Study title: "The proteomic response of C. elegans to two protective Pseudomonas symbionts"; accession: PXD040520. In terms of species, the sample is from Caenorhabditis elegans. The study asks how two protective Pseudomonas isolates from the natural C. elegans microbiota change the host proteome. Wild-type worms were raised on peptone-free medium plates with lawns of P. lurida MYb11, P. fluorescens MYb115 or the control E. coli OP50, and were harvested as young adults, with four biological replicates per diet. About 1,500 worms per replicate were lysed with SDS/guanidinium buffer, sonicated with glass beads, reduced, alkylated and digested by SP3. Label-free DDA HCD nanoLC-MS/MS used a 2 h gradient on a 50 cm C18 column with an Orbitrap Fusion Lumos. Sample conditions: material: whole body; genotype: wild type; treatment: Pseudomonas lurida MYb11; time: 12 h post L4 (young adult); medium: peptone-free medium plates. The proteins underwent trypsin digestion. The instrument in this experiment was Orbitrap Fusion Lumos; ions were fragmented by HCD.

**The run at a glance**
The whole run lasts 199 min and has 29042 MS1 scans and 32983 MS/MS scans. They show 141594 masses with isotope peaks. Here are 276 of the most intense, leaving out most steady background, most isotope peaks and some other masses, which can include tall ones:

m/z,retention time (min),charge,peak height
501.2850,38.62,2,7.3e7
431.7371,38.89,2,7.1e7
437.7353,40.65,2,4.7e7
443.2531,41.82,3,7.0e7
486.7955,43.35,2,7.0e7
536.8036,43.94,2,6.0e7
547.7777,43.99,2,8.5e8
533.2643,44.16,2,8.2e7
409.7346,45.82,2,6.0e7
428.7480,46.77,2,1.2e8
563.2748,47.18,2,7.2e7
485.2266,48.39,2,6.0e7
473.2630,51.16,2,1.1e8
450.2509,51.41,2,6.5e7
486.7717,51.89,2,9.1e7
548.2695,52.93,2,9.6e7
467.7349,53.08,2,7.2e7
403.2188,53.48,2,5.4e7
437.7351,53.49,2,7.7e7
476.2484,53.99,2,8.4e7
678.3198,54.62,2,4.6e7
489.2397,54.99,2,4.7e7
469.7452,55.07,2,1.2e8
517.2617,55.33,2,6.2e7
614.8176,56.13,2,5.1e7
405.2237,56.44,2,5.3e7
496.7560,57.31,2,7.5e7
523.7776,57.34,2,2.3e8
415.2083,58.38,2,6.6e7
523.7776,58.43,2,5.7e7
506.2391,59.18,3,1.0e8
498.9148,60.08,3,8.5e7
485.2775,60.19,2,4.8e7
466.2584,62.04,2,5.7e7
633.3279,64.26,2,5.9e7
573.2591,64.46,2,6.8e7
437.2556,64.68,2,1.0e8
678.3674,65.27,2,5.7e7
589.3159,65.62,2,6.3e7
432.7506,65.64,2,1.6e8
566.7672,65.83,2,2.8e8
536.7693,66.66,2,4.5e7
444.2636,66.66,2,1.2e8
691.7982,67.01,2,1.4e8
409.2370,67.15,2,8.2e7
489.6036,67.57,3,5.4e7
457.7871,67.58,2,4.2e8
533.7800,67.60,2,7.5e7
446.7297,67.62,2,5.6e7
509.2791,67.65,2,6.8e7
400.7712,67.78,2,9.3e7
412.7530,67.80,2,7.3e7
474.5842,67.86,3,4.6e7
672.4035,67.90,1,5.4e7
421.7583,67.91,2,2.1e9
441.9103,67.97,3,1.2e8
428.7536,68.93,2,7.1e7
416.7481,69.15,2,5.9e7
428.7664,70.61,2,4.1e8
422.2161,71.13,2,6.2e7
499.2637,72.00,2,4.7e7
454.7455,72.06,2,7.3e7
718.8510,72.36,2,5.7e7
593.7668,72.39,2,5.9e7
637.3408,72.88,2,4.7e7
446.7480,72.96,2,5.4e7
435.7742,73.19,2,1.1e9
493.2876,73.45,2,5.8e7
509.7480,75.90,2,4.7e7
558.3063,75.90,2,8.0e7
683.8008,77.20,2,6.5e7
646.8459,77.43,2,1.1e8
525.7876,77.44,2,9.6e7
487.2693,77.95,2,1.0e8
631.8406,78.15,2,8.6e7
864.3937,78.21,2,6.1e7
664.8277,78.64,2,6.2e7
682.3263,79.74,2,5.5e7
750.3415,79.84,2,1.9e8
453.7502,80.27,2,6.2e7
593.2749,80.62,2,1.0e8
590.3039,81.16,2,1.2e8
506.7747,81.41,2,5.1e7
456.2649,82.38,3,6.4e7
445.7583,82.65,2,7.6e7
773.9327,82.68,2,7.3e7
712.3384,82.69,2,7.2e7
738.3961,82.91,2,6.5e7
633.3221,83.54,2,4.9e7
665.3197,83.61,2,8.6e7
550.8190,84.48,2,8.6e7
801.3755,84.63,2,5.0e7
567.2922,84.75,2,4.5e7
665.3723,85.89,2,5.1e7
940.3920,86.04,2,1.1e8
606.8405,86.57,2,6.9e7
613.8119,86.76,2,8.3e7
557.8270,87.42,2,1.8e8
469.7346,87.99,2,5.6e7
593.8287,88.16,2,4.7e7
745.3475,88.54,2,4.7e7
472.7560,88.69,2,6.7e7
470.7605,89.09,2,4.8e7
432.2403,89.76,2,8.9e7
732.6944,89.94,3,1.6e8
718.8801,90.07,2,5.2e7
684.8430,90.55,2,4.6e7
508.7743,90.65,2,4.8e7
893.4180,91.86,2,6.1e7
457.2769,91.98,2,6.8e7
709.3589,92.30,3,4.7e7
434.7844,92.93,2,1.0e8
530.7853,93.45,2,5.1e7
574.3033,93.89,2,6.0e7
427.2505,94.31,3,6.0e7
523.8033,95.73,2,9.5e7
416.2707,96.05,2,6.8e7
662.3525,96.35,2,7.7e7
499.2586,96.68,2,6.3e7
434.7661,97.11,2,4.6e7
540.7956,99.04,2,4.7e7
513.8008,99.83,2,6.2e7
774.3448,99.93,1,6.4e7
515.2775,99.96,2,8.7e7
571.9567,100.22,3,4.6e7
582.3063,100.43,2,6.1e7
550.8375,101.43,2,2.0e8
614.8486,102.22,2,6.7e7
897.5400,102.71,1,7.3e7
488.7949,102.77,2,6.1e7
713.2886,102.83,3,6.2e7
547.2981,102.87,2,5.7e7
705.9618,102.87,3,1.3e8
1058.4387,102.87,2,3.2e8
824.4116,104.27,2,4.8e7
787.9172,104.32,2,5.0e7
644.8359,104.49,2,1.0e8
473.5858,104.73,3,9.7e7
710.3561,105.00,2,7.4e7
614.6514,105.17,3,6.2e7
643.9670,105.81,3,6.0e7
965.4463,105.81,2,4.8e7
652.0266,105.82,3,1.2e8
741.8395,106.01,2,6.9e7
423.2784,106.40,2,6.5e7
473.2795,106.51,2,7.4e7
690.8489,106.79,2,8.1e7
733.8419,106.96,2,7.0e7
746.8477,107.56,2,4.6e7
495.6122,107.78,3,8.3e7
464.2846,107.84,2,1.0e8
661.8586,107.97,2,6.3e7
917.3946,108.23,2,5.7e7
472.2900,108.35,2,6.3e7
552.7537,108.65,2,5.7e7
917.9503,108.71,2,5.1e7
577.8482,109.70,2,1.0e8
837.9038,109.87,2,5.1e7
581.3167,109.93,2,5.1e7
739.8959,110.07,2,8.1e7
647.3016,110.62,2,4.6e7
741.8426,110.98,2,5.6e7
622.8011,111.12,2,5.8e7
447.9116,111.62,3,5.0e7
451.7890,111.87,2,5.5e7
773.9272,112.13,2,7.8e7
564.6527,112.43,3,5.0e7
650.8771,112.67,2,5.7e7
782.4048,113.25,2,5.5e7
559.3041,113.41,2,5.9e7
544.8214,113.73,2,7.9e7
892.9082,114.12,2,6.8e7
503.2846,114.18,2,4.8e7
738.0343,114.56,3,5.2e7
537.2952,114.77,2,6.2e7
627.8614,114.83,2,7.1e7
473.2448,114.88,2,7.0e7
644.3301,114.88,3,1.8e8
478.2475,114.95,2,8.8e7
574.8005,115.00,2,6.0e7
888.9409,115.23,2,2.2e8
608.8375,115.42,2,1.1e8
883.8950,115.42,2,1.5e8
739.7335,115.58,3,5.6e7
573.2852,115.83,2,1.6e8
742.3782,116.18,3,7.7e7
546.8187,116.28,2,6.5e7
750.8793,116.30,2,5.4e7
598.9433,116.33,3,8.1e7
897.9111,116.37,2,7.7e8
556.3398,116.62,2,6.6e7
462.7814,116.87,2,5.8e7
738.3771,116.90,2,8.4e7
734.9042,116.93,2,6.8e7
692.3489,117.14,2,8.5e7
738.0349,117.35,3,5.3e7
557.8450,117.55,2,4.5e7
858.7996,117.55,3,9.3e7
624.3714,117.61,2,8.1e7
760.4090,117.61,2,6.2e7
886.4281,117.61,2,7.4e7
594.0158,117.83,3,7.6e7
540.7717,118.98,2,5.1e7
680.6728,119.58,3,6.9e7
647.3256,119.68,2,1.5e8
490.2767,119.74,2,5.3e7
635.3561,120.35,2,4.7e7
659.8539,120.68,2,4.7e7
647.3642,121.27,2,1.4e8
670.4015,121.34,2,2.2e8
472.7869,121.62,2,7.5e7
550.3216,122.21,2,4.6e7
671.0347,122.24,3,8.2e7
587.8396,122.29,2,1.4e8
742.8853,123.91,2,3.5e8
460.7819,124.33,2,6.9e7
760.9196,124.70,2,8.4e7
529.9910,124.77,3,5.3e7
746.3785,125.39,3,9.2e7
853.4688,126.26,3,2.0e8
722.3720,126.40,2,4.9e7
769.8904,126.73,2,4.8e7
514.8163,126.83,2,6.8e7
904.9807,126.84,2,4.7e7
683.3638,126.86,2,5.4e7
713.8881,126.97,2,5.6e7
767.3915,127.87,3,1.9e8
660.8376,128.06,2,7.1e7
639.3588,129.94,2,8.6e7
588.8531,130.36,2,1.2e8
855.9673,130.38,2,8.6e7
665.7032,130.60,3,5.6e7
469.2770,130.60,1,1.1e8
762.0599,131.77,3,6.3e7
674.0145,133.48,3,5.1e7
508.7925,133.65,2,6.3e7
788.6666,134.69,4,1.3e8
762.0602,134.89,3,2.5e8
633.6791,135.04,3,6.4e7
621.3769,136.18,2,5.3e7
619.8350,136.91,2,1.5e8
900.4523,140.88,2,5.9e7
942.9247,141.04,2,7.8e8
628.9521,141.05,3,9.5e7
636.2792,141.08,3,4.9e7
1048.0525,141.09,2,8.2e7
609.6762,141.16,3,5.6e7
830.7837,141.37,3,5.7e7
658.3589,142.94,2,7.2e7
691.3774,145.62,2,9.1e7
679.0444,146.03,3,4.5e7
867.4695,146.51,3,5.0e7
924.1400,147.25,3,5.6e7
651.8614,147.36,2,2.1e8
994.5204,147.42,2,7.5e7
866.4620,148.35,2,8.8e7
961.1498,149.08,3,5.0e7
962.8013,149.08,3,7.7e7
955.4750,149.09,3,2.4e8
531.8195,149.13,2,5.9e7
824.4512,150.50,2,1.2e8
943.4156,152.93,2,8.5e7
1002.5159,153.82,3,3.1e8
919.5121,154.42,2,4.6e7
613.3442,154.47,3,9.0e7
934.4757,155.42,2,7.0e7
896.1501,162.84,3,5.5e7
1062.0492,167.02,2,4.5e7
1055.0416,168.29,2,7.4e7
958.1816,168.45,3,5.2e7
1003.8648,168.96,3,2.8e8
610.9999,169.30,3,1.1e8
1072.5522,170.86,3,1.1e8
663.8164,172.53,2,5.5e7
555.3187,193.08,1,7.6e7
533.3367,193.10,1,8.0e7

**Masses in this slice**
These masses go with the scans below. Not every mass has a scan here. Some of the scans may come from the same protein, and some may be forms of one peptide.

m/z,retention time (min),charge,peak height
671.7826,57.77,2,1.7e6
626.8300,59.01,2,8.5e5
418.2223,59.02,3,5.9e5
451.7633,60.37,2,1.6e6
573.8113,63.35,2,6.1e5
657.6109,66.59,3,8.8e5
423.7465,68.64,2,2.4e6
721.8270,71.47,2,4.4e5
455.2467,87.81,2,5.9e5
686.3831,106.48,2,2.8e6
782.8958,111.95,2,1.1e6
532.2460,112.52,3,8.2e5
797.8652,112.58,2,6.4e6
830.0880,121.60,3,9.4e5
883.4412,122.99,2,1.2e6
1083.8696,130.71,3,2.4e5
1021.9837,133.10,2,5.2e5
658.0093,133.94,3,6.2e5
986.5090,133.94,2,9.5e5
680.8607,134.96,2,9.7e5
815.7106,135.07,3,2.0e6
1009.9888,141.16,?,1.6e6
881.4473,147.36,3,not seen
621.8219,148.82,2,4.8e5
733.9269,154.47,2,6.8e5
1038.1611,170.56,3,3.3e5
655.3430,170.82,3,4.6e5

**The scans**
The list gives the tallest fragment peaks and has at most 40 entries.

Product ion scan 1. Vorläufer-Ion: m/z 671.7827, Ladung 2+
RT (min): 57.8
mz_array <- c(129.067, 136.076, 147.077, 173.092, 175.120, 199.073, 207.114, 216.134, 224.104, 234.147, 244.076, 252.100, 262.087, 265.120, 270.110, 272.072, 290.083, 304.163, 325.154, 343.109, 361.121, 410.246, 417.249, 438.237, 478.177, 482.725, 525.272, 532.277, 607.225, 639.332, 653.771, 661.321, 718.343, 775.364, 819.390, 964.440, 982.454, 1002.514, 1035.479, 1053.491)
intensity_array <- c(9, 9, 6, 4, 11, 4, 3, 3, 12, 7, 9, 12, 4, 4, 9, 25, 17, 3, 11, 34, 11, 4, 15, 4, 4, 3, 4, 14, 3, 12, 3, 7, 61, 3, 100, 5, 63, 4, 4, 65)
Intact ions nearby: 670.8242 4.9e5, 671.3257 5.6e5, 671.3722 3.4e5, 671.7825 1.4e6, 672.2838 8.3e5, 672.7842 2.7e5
Proposed sequence: EC(cam)AYTGEDIER
Probability correct: 99%
Other possibilities: none close
Peaks accounted for:
136.076,Imm-Y
175.120,y1
262.087,a2
265.120,YT internal
272.072,b2-H2O
290.083,b2
304.163,y2
343.109,b3-H2O
361.121,b3
417.249,y3
482.725,y8-H2O^2
532.277,y4
607.225,b5-H2O
661.321,y5
718.343,y6
819.390,y7
964.440,y8-H2O
982.454,y8
1035.479,y9-H2O
1053.491,y9

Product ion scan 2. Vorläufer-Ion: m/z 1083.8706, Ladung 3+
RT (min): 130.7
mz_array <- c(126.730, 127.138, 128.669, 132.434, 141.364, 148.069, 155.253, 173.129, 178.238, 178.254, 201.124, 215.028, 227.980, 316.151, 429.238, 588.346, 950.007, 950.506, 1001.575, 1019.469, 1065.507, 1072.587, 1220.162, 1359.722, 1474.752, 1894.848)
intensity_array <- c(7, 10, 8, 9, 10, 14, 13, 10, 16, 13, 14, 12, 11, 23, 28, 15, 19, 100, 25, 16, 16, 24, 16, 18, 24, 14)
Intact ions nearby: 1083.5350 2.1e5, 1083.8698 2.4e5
Proposed sequence: TVDLVGKEFDTQNNAAADSEAAAQITAQIEK with an M+1 precursor
Probability correct: 90%
Other possibilities: none close
Peaks accounted for:
173.129,a2
201.124,b2
316.151,b3
429.238,b4
588.346,y5
1001.575,y9
1072.587,y10
1359.722,y13
1474.752,y14

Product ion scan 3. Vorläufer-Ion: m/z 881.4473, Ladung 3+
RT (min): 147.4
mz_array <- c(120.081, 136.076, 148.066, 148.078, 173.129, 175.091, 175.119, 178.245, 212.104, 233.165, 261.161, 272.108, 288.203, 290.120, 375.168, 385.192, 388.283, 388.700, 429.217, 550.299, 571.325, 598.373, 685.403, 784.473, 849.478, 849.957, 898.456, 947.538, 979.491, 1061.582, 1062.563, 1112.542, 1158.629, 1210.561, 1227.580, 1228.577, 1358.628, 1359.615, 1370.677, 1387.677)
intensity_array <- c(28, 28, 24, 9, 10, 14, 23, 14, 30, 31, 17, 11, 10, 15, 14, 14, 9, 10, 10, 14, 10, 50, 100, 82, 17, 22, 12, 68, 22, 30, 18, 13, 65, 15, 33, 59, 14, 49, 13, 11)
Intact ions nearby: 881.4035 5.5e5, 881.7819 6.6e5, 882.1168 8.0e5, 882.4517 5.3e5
Proposed sequence: LFAGSFEGAVLYDNPNYVSPNVIR
Probability correct: 99%
Other possibilities: none close
Peaks accounted for:
120.081,Imm-F
136.076,Imm-Y
175.119,y1
212.104,NP internal
233.165,a2
261.161,b2
288.203,y2
375.168,PNY internal
598.373,y5
685.403,y6
784.473,y7
947.538,y8
979.491,b10
1061.582,y9
1158.629,y10
1370.677,b13
1387.677,y12

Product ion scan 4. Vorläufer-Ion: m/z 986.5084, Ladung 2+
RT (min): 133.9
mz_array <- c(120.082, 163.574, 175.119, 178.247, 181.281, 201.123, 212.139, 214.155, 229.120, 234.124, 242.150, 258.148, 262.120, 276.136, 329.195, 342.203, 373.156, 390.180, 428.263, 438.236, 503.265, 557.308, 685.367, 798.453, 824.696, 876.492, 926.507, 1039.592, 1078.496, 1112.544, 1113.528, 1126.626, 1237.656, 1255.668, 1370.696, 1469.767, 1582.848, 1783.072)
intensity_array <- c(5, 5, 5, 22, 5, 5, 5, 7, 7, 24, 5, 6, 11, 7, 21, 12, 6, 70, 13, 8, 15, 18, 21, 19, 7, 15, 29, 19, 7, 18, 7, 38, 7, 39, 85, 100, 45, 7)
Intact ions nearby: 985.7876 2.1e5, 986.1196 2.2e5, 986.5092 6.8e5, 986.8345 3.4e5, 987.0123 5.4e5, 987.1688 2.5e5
Proposed sequence: NFQIVDESLQLQEVGPR
Probability correct: 99%
Other possibilities: none close
Peaks accounted for:
120.082,Imm-F
175.119,y1
201.123,SL internal
214.155,QI-CO internal
229.120,EV internal
234.124,a2
242.150,QI internal
262.120,b2
276.136,FQ internal
329.195,y3
373.156,b3-NH3
390.180,b3
428.263,y4
503.265,b4
557.308,y5
685.367,y6
798.453,y7
926.507,y8
1039.592,y9
1126.626,y10
1237.656,y11-H2O
1255.668,y11
1370.696,y12
1469.767,y13
1582.848,y14

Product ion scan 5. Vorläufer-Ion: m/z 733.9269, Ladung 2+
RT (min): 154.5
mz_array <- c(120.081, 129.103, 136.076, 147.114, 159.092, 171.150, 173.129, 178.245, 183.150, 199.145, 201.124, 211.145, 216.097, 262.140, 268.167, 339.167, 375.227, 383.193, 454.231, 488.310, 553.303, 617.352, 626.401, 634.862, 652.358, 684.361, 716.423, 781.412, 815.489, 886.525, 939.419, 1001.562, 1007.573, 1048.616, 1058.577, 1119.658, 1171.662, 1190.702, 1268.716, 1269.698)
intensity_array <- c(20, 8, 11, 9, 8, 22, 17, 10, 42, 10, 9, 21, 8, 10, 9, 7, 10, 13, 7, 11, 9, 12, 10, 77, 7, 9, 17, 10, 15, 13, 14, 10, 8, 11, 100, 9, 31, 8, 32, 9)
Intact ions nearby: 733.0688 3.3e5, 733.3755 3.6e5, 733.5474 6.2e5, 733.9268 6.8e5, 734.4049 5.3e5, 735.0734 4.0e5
Proposed sequence: VVPLGDAVVELLDK
Probability correct: 99%
Other possibilities: none close
Peaks accounted for:
129.103,y1-H2O
147.114,y1
171.150,a2
183.150,PL-CO internal
199.145,b2
211.145,PL internal
262.140,y2
268.167,PLG internal
375.227,y3
383.193,PLGD internal
454.231,PLGDA internal
488.310,y4
553.303,PLGDAV internal
617.352,y5
634.862,y12^2
716.423,y6
815.489,y7
886.525,y8
1001.562,y9
1058.577,y10
1171.662,y11
1268.716,y12

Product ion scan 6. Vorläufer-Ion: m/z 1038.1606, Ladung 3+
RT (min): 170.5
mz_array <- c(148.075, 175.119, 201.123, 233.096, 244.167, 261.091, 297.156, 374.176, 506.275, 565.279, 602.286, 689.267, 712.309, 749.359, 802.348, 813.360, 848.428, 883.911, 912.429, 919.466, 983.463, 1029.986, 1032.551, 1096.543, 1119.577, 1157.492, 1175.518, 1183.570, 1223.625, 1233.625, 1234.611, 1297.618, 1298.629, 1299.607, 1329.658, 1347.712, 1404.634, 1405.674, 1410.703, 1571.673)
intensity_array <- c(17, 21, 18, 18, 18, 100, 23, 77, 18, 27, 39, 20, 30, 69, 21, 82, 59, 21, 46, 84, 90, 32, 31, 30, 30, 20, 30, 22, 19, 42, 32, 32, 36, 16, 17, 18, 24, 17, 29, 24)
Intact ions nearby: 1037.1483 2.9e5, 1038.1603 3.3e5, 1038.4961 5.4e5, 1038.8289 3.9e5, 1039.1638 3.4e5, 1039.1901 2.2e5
Proposed sequence: MELIDLEDDTIDAEVLNSLAVTM(ox)ENFR
Probability correct: 99%
Other possibilities: none close
Peaks accounted for:
175.119,y1
201.123,SL internal
233.096,a2
261.091,b2
374.176,b3
565.279,y4
602.286,b5
712.309,y5
749.359,y6-CH4SO
813.360,y6
848.428,y7-CH4SO
912.429,y7
919.466,y8-CH4SO
983.463,y8
1032.551,y9-CH4SO
1096.543,y9
1119.577,y10-CH4SO
1157.492,b10-H2O
1175.518,b10
1183.570,y10
1233.625,y11-CH4SO
1297.618,y11
1298.629,y11+i
1410.703,y12

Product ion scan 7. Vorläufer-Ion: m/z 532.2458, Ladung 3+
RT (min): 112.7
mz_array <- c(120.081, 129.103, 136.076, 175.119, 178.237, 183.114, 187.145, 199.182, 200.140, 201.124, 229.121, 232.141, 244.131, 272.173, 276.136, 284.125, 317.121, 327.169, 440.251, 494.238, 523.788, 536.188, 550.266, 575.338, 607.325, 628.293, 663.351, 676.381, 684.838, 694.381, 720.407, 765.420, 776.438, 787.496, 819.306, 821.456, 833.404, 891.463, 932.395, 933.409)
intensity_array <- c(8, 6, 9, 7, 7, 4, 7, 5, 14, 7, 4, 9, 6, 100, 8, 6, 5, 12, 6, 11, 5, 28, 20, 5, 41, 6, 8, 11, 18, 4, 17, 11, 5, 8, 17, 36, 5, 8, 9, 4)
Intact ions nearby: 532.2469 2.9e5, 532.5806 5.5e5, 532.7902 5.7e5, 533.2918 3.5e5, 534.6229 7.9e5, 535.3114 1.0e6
Proposed sequence: IM(ox)DC(cam)PADLIYDPR
Probability correct: 99%
Other possibilities: none close
Peaks accounted for:
136.076,Imm-Y
175.119,y1
201.124,DL-CO internal
229.121,DL internal
272.173,y2
284.125,PAD internal
536.188,b4
550.266,y4
663.351,y5
776.438,y6
819.306,b7
891.463,y7
932.395,b8

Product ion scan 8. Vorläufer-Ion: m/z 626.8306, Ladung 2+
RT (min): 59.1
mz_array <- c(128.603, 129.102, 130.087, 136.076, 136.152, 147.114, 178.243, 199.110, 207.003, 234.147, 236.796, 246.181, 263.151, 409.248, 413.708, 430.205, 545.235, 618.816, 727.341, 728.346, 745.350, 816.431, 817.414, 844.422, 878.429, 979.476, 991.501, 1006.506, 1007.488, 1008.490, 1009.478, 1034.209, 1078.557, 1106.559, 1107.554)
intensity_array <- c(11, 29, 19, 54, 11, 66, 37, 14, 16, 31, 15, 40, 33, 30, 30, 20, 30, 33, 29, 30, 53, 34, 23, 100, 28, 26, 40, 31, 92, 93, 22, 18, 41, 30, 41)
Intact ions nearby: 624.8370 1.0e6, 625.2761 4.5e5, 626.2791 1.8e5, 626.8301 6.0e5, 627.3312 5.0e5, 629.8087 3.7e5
Proposed sequence: RTGDDVTVYVK
Probability correct: 99%
Other possibilities: none close
Peaks accounted for:
129.102,y1-H2O
130.087,y1-NH3
136.076,Imm-Y
147.114,y1
246.181,y2
409.248,y3
413.708,b8-H2O^2
430.205,b4
545.235,b5
727.341,b7-H2O
745.350,b7
816.431,a8
844.422,b8
1007.488,b9
1008.490,b9+i
1078.557,y10-H2O
1106.559,b10

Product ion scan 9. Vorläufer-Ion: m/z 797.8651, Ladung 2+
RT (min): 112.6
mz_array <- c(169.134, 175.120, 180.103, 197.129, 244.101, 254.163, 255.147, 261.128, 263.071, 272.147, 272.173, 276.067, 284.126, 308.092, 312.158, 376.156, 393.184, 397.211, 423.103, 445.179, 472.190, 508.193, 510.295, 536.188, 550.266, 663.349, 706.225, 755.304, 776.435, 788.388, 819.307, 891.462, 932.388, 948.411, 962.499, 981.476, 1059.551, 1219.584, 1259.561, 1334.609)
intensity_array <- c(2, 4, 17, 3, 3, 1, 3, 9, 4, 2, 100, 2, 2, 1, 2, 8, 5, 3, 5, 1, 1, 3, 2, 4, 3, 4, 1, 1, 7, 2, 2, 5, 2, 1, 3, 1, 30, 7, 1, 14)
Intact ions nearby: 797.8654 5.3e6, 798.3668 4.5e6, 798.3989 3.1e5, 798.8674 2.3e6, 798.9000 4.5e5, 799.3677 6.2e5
Same neutral mass as scan 7, in a different charge state and at about the same time. Recurring here: that scan's b7, b8, y1, y2, y4, y5, y6 and y7.
Proposed sequence: IM(ox)DC(cam)PADLIYDPR
Probability correct: 99%
Other possibilities: none close
Peaks accounted for:
175.120,y1
197.129,b2-CH4SO
254.163,y2-H2O
255.147,y2-NH3
261.128,b2
263.071,M(ox)D internal
272.173,y2
276.067,DC(cam) internal
284.126,PAD internal
312.158,b3-CH4SO
376.156,b3
397.211,PADL internal
423.103,M(ox)DC(cam) internal
472.190,b4-CH4SO
508.193,a4
510.295,PADLI internal
536.188,b4
550.266,y4
663.349,y5
755.304,b7-CH4SO
776.435,y6
819.307,b7
891.462,y7
932.388,b8
962.499,y8
981.476,b9-CH4SO
1059.551,y9
1219.584,y10
1259.561,b11-CH4SO
1334.609,y11

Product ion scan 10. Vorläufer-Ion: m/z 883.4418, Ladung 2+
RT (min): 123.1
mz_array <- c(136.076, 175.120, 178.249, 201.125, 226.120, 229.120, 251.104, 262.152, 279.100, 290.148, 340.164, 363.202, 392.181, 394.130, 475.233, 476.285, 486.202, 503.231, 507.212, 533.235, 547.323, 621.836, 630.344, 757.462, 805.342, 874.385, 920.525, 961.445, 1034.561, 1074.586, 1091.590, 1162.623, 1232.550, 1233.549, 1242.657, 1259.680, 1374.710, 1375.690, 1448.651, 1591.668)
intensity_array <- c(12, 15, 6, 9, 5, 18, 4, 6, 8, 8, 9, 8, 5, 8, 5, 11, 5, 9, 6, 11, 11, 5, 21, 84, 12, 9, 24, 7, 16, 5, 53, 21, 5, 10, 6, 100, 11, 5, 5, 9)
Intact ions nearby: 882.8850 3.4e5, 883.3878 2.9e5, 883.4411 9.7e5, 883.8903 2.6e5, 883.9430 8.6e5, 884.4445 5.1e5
Proposed sequence: IDYDPAGNYPLALTSR
Probability correct: 99%
Other possibilities: none close
Peaks accounted for:
136.076,Imm-Y
175.120,y1
201.125,a2
226.120,PAG internal
229.120,b2
251.104,DY-CO internal
262.152,y2
279.100,DY internal
340.164,PAGN internal
363.202,y3
392.181,b3
394.130,DYD internal
476.285,y4
503.231,PAGNY internal
507.212,b4
547.323,y5
621.836,y12-NH3^2
630.344,y12^2
757.462,y7
920.525,y8
1034.561,y9
1091.590,y10
1162.623,y11
1242.657,y12-NH3
1259.680,y12
1374.710,y13

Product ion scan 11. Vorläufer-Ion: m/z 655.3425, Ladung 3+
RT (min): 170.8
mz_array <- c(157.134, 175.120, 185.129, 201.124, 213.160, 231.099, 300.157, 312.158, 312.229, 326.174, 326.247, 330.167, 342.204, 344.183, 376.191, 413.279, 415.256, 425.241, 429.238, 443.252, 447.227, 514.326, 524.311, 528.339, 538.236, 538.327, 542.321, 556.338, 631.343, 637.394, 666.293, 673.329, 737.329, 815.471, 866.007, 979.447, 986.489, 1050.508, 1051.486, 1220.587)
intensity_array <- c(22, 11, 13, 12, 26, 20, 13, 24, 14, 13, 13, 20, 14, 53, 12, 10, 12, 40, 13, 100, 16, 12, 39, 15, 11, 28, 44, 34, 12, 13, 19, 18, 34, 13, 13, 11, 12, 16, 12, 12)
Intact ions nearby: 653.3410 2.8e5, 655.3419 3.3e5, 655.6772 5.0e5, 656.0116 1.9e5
Proposed sequence: ALDFLAIAVAELAQM(ox)SER
Probability correct: 99%
Other possibilities: none close
Peaks accounted for:
157.134,a2
175.120,y1
185.129,b2
300.157,b3
376.191,LDF internal
447.227,b4
538.236,y4
631.343,b6
666.293,y5
673.329,y6-CH4SO
737.329,y6
815.471,b8
979.447,y8
1050.508,y9
1220.587,y11

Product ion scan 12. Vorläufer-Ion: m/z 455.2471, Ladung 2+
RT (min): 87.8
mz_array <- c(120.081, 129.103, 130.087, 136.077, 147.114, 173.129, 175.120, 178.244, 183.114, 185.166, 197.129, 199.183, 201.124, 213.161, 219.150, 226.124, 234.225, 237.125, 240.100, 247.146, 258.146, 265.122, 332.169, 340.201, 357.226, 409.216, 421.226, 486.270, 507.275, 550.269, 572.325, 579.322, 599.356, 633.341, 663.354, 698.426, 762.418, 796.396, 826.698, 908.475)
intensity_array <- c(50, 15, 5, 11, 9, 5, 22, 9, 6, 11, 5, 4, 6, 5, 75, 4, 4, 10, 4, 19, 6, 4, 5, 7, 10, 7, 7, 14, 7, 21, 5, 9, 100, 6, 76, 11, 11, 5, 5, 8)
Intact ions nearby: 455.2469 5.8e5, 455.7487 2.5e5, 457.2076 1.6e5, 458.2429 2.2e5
Proposed sequence: FVLEM(ox)VR
Probability correct: 99%
Other possibilities: none close
Peaks accounted for:
120.081,Imm-F
175.120,y1
185.166,VL-CO internal
213.161,VL internal
219.150,a2
247.146,b2
357.226,y3-CH4SO
421.226,y3
486.270,y4-CH4SO
550.269,y4
599.356,y5-CH4SO
663.354,y5
698.426,y6-CH4SO
762.418,y6

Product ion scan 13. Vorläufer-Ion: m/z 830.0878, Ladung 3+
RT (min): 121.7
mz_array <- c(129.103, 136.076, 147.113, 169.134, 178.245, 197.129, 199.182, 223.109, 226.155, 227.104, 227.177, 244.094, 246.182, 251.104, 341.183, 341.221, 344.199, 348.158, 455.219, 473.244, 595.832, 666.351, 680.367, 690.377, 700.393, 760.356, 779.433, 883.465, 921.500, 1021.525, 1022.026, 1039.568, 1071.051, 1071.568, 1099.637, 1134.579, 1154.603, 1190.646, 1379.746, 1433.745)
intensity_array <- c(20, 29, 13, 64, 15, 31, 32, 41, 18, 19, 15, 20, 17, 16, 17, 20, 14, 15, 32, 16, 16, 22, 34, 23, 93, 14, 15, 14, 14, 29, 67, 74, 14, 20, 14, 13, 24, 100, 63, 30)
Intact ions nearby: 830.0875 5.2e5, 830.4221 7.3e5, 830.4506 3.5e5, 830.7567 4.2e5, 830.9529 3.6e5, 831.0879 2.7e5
Proposed sequence: YSPVFEASEVPKDPEIPEVEVK
Probability correct: 90%
Other possibilities: none close
Peaks accounted for:
129.103,y1-H2O
136.076,Imm-Y
147.113,y1
169.134,PV-CO internal
197.129,PV internal
223.109,a2
226.155,PK internal
227.104,PE internal
246.182,y2
251.104,b2
341.183,PKD internal
344.199,PVF internal
348.158,b3
455.219,DPEI internal
473.244,PVFE internal
680.367,PKDPEI internal
690.377,y12^2
700.393,y6
883.465,y16^2
1021.525,y18^2
1022.026,y18^2+i
1039.568,y9
1071.051,y19^2
1154.603,y10
1379.746,y12

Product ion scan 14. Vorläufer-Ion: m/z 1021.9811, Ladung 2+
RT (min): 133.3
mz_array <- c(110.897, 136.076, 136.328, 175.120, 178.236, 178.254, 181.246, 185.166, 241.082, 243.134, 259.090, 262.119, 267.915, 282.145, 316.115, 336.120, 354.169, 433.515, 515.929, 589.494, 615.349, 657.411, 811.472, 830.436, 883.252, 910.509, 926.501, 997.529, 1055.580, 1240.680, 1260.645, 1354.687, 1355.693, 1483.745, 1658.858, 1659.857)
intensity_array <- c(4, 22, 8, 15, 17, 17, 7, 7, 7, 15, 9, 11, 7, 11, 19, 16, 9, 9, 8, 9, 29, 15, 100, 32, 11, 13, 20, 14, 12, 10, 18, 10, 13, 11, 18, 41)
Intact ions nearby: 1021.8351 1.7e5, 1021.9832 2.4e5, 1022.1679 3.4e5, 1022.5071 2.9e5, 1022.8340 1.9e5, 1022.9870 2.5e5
Proposed sequence: GEELMEDELADPVPEITR
Probability correct: 90%
Other possibilities: none close
Peaks accounted for:
175.120,y1
316.115,b3
615.349,y5
811.472,y7
926.501,y8
997.529,y9
1354.687,y12
1355.693,y12+i
1483.745,y13

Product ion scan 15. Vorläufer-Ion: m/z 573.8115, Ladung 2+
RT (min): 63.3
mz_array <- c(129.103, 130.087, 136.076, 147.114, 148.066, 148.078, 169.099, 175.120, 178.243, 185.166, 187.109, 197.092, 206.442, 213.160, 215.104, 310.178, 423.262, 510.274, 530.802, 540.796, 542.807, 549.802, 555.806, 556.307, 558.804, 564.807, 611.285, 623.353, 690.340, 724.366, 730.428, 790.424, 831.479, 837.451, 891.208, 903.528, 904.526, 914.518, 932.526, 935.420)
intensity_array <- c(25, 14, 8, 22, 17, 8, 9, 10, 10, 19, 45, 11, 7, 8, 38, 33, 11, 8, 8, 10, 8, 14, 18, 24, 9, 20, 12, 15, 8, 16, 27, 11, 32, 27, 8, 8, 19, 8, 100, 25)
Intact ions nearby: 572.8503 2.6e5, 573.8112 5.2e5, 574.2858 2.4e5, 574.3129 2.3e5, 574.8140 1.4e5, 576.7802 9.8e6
Proposed sequence: KEHSEILYK
Probability correct: 98%
Other possibilities: none close
Peaks accounted for:
129.103,y1-H2O
130.087,y1-NH3
136.076,Imm-Y
147.114,y1
310.178,y2
423.262,y3
564.807,p-H2O^2
611.285,b5
724.366,b6
837.451,b7

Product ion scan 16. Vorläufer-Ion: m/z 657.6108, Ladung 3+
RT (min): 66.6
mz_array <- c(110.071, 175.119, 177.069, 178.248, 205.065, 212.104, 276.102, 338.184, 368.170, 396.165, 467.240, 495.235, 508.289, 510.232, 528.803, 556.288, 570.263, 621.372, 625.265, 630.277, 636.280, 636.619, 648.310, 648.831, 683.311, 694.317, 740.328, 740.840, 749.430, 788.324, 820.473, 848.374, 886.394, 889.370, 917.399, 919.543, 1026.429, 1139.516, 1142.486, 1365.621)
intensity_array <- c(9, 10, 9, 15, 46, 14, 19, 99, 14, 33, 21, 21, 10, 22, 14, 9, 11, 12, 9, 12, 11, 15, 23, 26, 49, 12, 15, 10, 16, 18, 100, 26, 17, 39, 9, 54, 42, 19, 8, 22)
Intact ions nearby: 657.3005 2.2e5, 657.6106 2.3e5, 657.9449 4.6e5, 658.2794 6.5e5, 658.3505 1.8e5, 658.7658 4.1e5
Proposed sequence: M(ox)GASENPELHTYDGDYR
Probability correct: 99%
Other possibilities: none close
Peaks accounted for:
110.071,Imm-H
175.119,y1
177.069,a2
205.065,b2
212.104,b3-CH4SO
276.102,b3
338.184,y2
510.232,y4
570.263,y9^2
625.265,y5
636.280,p-CH4SO^3
636.619,p-CH4SO^3+i
683.311,y11^2
740.328,y12^2
788.324,y6
848.374,y14^2
889.370,y7
1026.429,y8
1139.516,y9
1365.621,y11

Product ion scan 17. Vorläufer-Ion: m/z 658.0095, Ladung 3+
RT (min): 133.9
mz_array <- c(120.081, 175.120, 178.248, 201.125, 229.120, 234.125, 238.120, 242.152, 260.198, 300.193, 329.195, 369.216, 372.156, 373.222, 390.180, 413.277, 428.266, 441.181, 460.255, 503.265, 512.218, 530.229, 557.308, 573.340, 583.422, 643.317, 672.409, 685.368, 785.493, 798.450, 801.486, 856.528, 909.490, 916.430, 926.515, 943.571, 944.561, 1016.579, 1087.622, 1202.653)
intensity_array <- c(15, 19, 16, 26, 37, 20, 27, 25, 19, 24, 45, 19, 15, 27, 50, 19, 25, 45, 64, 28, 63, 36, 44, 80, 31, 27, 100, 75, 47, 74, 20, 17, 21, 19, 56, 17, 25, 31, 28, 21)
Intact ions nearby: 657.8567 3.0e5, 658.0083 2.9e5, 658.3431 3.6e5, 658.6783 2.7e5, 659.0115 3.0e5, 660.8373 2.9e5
Same neutral mass as scan 4, at another charge and at about the same time. The peaks in common include that scan's b4, y1, y3, y4, y5, y6, y7 and y8.
Proposed sequence: NFQIVDESLQLQEVGPR
Probability correct: 99%
Other possibilities: none close
Peaks accounted for:
120.081,Imm-F
175.120,y1
234.125,a2
329.195,y3
390.180,b3
428.266,y4
503.265,b4
557.308,y5
685.368,y6
798.450,y7
909.490,y8-NH3
926.515,y8

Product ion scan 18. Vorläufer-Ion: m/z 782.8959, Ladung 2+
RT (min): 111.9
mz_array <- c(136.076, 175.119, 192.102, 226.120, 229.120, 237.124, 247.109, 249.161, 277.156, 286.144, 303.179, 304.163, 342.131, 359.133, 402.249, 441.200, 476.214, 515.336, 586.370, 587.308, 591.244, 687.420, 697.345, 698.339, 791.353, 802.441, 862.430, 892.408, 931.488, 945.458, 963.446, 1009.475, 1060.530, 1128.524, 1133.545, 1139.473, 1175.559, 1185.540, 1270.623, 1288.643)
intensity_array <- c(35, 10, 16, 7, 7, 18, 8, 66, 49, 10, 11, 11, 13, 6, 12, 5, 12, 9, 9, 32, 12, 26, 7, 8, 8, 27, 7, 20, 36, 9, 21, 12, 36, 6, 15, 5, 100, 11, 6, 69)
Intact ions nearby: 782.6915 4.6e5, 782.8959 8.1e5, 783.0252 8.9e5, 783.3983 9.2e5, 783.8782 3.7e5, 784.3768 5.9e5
Proposed sequence: YLIDEEDTALVQR
Probability correct: 99%
Other possibilities: none close
Peaks accounted for:
136.076,Imm-Y
175.119,y1
229.120,ID internal
249.161,a2
277.156,b2
303.179,y2
402.249,y3
515.336,y4
586.370,y5
687.420,y6
802.441,y7
931.488,y8
1060.530,y9
1175.559,y10
1270.623,y11-H2O
1288.643,y11

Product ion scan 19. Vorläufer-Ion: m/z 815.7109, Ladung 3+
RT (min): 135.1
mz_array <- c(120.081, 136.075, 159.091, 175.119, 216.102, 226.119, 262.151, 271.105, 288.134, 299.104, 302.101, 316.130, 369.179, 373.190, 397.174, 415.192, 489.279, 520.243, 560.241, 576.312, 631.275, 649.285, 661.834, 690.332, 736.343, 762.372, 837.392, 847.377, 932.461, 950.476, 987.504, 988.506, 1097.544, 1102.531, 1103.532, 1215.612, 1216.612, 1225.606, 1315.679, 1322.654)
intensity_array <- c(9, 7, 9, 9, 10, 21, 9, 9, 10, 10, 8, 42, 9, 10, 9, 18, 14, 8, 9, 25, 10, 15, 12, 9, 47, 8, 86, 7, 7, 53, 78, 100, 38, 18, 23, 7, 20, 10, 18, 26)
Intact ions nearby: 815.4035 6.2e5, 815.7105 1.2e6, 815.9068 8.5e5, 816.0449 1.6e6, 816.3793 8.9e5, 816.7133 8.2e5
Proposed sequence: EDGLYAIGGC(cam)SPQFLTC(cam)SGGISR
Probability correct: 99%
Other possibilities: none close
Peaks accounted for:
120.081,Imm-F
136.075,Imm-Y
175.119,y1
226.119,PQ internal
262.151,y2
302.101,b3
373.190,PQF internal
397.174,b4-H2O
489.279,y5
560.241,b5-H2O
576.312,y6
631.275,b6-H2O
649.285,b6
661.834,y12^2
736.343,y7
762.372,b7
837.392,y8
932.461,y9-H2O
950.476,y9
1097.544,y10
1225.606,y11
1322.654,y12

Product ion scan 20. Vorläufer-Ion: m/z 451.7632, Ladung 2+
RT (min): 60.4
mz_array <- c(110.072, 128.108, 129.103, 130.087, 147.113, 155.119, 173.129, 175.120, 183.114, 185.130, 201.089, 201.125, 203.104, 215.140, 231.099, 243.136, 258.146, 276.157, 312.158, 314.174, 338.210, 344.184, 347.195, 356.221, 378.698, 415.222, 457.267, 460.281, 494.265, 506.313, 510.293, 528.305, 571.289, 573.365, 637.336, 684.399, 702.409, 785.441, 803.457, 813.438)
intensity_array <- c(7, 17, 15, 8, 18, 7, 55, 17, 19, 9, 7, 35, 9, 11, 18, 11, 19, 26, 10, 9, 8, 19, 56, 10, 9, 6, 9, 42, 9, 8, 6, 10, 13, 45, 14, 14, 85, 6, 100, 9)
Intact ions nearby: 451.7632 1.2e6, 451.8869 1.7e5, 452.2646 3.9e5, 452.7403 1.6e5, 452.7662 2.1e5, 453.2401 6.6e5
Proposed sequence: VTEILAEK
Probability correct: 99%
Other possibilities: none close
Peaks accounted for:
129.103,y1-H2O
130.087,y1-NH3
147.113,y1
173.129,a2
183.114,b2-H2O
185.130,LA internal
201.089,AE internal
201.125,b2
203.104,TE-CO internal
215.140,EI-CO internal
231.099,TE internal
243.136,EI internal
258.146,y2-H2O
276.157,y2
312.158,b3-H2O
314.174,LAE internal
338.210,EIL-H2O internal
344.184,TEI internal
347.195,y3
356.221,EIL internal
457.267,TEIL internal
460.281,y4
573.365,y5
684.399,y6-H2O
702.409,y6
785.441,y7-H2O
803.457,y7

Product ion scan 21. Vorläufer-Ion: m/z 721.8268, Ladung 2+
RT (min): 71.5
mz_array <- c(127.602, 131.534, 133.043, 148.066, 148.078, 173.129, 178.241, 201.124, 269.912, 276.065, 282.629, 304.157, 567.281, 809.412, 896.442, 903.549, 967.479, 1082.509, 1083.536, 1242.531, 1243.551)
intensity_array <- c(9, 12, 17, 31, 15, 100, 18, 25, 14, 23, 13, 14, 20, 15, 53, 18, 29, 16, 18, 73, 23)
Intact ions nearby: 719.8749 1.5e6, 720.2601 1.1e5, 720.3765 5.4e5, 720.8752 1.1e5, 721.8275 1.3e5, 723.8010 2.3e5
Proposed sequence: TVC(cam)DASELYQEK
Probability correct: 99%
Other possibilities: none close
Peaks accounted for:
133.043,Imm-C(cam)
173.129,a2
201.124,b2
276.065,C(cam)D internal
567.281,y4
809.412,y6
896.442,y7
967.479,y8
1082.509,y9
1242.531,y10

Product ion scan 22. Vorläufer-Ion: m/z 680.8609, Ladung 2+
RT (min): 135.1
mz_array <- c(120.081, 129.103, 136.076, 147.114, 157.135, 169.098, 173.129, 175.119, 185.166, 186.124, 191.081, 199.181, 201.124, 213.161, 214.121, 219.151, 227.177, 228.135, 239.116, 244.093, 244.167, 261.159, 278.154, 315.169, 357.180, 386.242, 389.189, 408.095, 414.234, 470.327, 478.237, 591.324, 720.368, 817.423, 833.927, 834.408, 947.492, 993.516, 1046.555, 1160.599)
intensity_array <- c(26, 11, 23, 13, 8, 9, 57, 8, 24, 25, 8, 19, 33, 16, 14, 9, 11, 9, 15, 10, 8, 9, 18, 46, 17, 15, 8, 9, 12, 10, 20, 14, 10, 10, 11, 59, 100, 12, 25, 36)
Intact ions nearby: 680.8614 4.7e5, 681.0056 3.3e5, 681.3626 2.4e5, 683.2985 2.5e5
Proposed sequence: SLNVLNEIAEMK
Probability correct: 99%
Other possibilities: none close
Peaks accounted for:
129.103,y1-H2O
147.114,y1
173.129,a2
185.166,VL-CO internal
186.124,NV-CO internal
201.124,b2
213.161,VL internal
214.121,NV internal
228.135,LN internal
244.093,NE internal
278.154,y2
315.169,b3
357.180,LNE internal
386.242,a4
389.189,y3-H2O
414.234,b4
478.237,y4
591.324,y5
720.368,y6
834.408,y7
947.492,y8
1046.555,y9
1160.599,y10

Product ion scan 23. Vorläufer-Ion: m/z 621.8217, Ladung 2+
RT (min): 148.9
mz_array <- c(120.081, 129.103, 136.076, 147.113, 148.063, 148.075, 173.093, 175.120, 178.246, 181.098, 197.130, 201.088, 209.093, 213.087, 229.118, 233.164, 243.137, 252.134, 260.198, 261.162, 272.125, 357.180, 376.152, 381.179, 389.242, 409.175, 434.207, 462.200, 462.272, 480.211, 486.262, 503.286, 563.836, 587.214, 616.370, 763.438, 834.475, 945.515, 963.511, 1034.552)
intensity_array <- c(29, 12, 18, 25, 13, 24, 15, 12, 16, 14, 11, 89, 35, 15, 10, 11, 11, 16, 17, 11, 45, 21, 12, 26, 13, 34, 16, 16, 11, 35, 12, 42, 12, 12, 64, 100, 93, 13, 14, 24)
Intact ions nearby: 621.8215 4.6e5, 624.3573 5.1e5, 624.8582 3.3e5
Proposed sequence: (pyro)-QPAEAFLNELK
Probability correct: 99%
Other possibilities: none close
Peaks accounted for:
120.081,Imm-F
129.103,y1-H2O
147.113,y1
173.093,AE-CO internal
181.098,a2
201.088,AE internal
209.093,b2
233.164,FL-CO internal
243.137,EL internal
252.134,a3
260.198,y2
261.162,FL internal
272.125,AEA internal
357.180,LNE internal
381.179,a4
389.242,y3
409.175,b4
462.200,b5-H2O
480.211,b5
486.262,y4-NH3
503.286,y4
616.370,y5
763.438,y6
834.475,y7
945.515,y8-H2O
963.511,y8
1034.552,y9

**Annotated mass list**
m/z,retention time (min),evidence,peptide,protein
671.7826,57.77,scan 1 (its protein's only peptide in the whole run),EC(cam)AYTGEDIER,Protein sleepless (P91372) (rests on one peptide)
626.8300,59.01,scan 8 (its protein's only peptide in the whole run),RTGDDVTVYVK,TransThyretin-Related family domain (O61522) (rests on one peptide)
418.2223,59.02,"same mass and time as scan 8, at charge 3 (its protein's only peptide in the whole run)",RTGDDVTVYVK,TransThyretin-Related family domain (O61522) (rests on one peptide)
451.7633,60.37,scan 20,VTEILAEK,K12H4.3
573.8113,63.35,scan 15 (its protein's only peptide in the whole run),KEHSEILYK,C15F1.8 (rests on one peptide)
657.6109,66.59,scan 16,M(ox)GASENPELHTYDGDYR,ndub-2
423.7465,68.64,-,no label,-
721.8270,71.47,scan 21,TVC(cam)DASELYQEK,ncbp-1
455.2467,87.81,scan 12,FVLEM(ox)VR,K12H4.3
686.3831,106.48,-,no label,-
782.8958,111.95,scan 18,YLIDEEDTALVQR,ncbp-1
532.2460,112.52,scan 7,IM(ox)DC(cam)PADLIYDPR,cpg-1
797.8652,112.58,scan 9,IM(ox)DC(cam)PADLIYDPR,cpg-1
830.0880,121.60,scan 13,YSPVFEASEVPKDPEIPEVEVK,adr-1
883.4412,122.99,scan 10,IDYDPAGNYPLALTSR,adr-1
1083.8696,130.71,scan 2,TVDLVGKEFDTQNNAAADSEAAAQITAQIEK with an M+1 precursor,K12H4.3
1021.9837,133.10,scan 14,GEELMEDELADPVPEITR,cdc-48.2
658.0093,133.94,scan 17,NFQIVDESLQLQEVGPR,K12H4.3
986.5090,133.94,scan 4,NFQIVDESLQLQEVGPR,K12H4.3
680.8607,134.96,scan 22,SLNVLNEIAEMK,K12H4.3
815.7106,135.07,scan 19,EDGLYAIGGC(cam)SPQFLTC(cam)SGGISR,cpg-1
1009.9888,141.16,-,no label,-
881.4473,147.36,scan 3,LFAGSFEGAVLYDNPNYVSPNVIR,K12H4.3
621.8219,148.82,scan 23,(pyro)-QPAEAFLNELK,ncbp-1
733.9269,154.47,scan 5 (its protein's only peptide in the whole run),VVPLGDAVVELLDK,Elongation factor-like 1 (O17944) (rests on one peptide)
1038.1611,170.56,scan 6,MELIDLEDDTIDAEVLNSLAVTM(ox)ENFR,cdc-48.2
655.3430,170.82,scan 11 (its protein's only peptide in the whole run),ALDFLAIAVAELAQM(ox)SER,haly-1 (rests on one peptide)

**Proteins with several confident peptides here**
- Scans 2, 3, 4, 12, 17, 20 and 22: 6 peptides of Ribosome biogenesis protein BRX1 homolog (K12H4.3, P34524). These scans cover residues 102-113, 223-270 and 297-335 of its 352 residues.
- Scans 6 and 14: 2 peptides of Transitional endoplasmic reticulum ATPase homolog 2 (cdc-48.2, P54812). These scans cover residues 432-458 and 725-742 of its 810 residues.
- Scans 7, 9 and 19: 2 peptides of Chondroitin proteoglycan 1 (cpg-1, Q17802). These scans cover residues 65-100 of its 584 residues.
- Scans 10 and 13: 2 peptides of A-to-I RNA editing regulator adr-1 (adr-1, Q9U3D6). These scans cover residues 326-347 and 602-617 of its 964 residues.
- Scans 18, 21 and 23: 3 peptides of Nuclear cap-binding protein subunit 1 (ncbp-1, O01763). These scans cover residues 489-501, 513-523 and 569-580 of its 798 residues.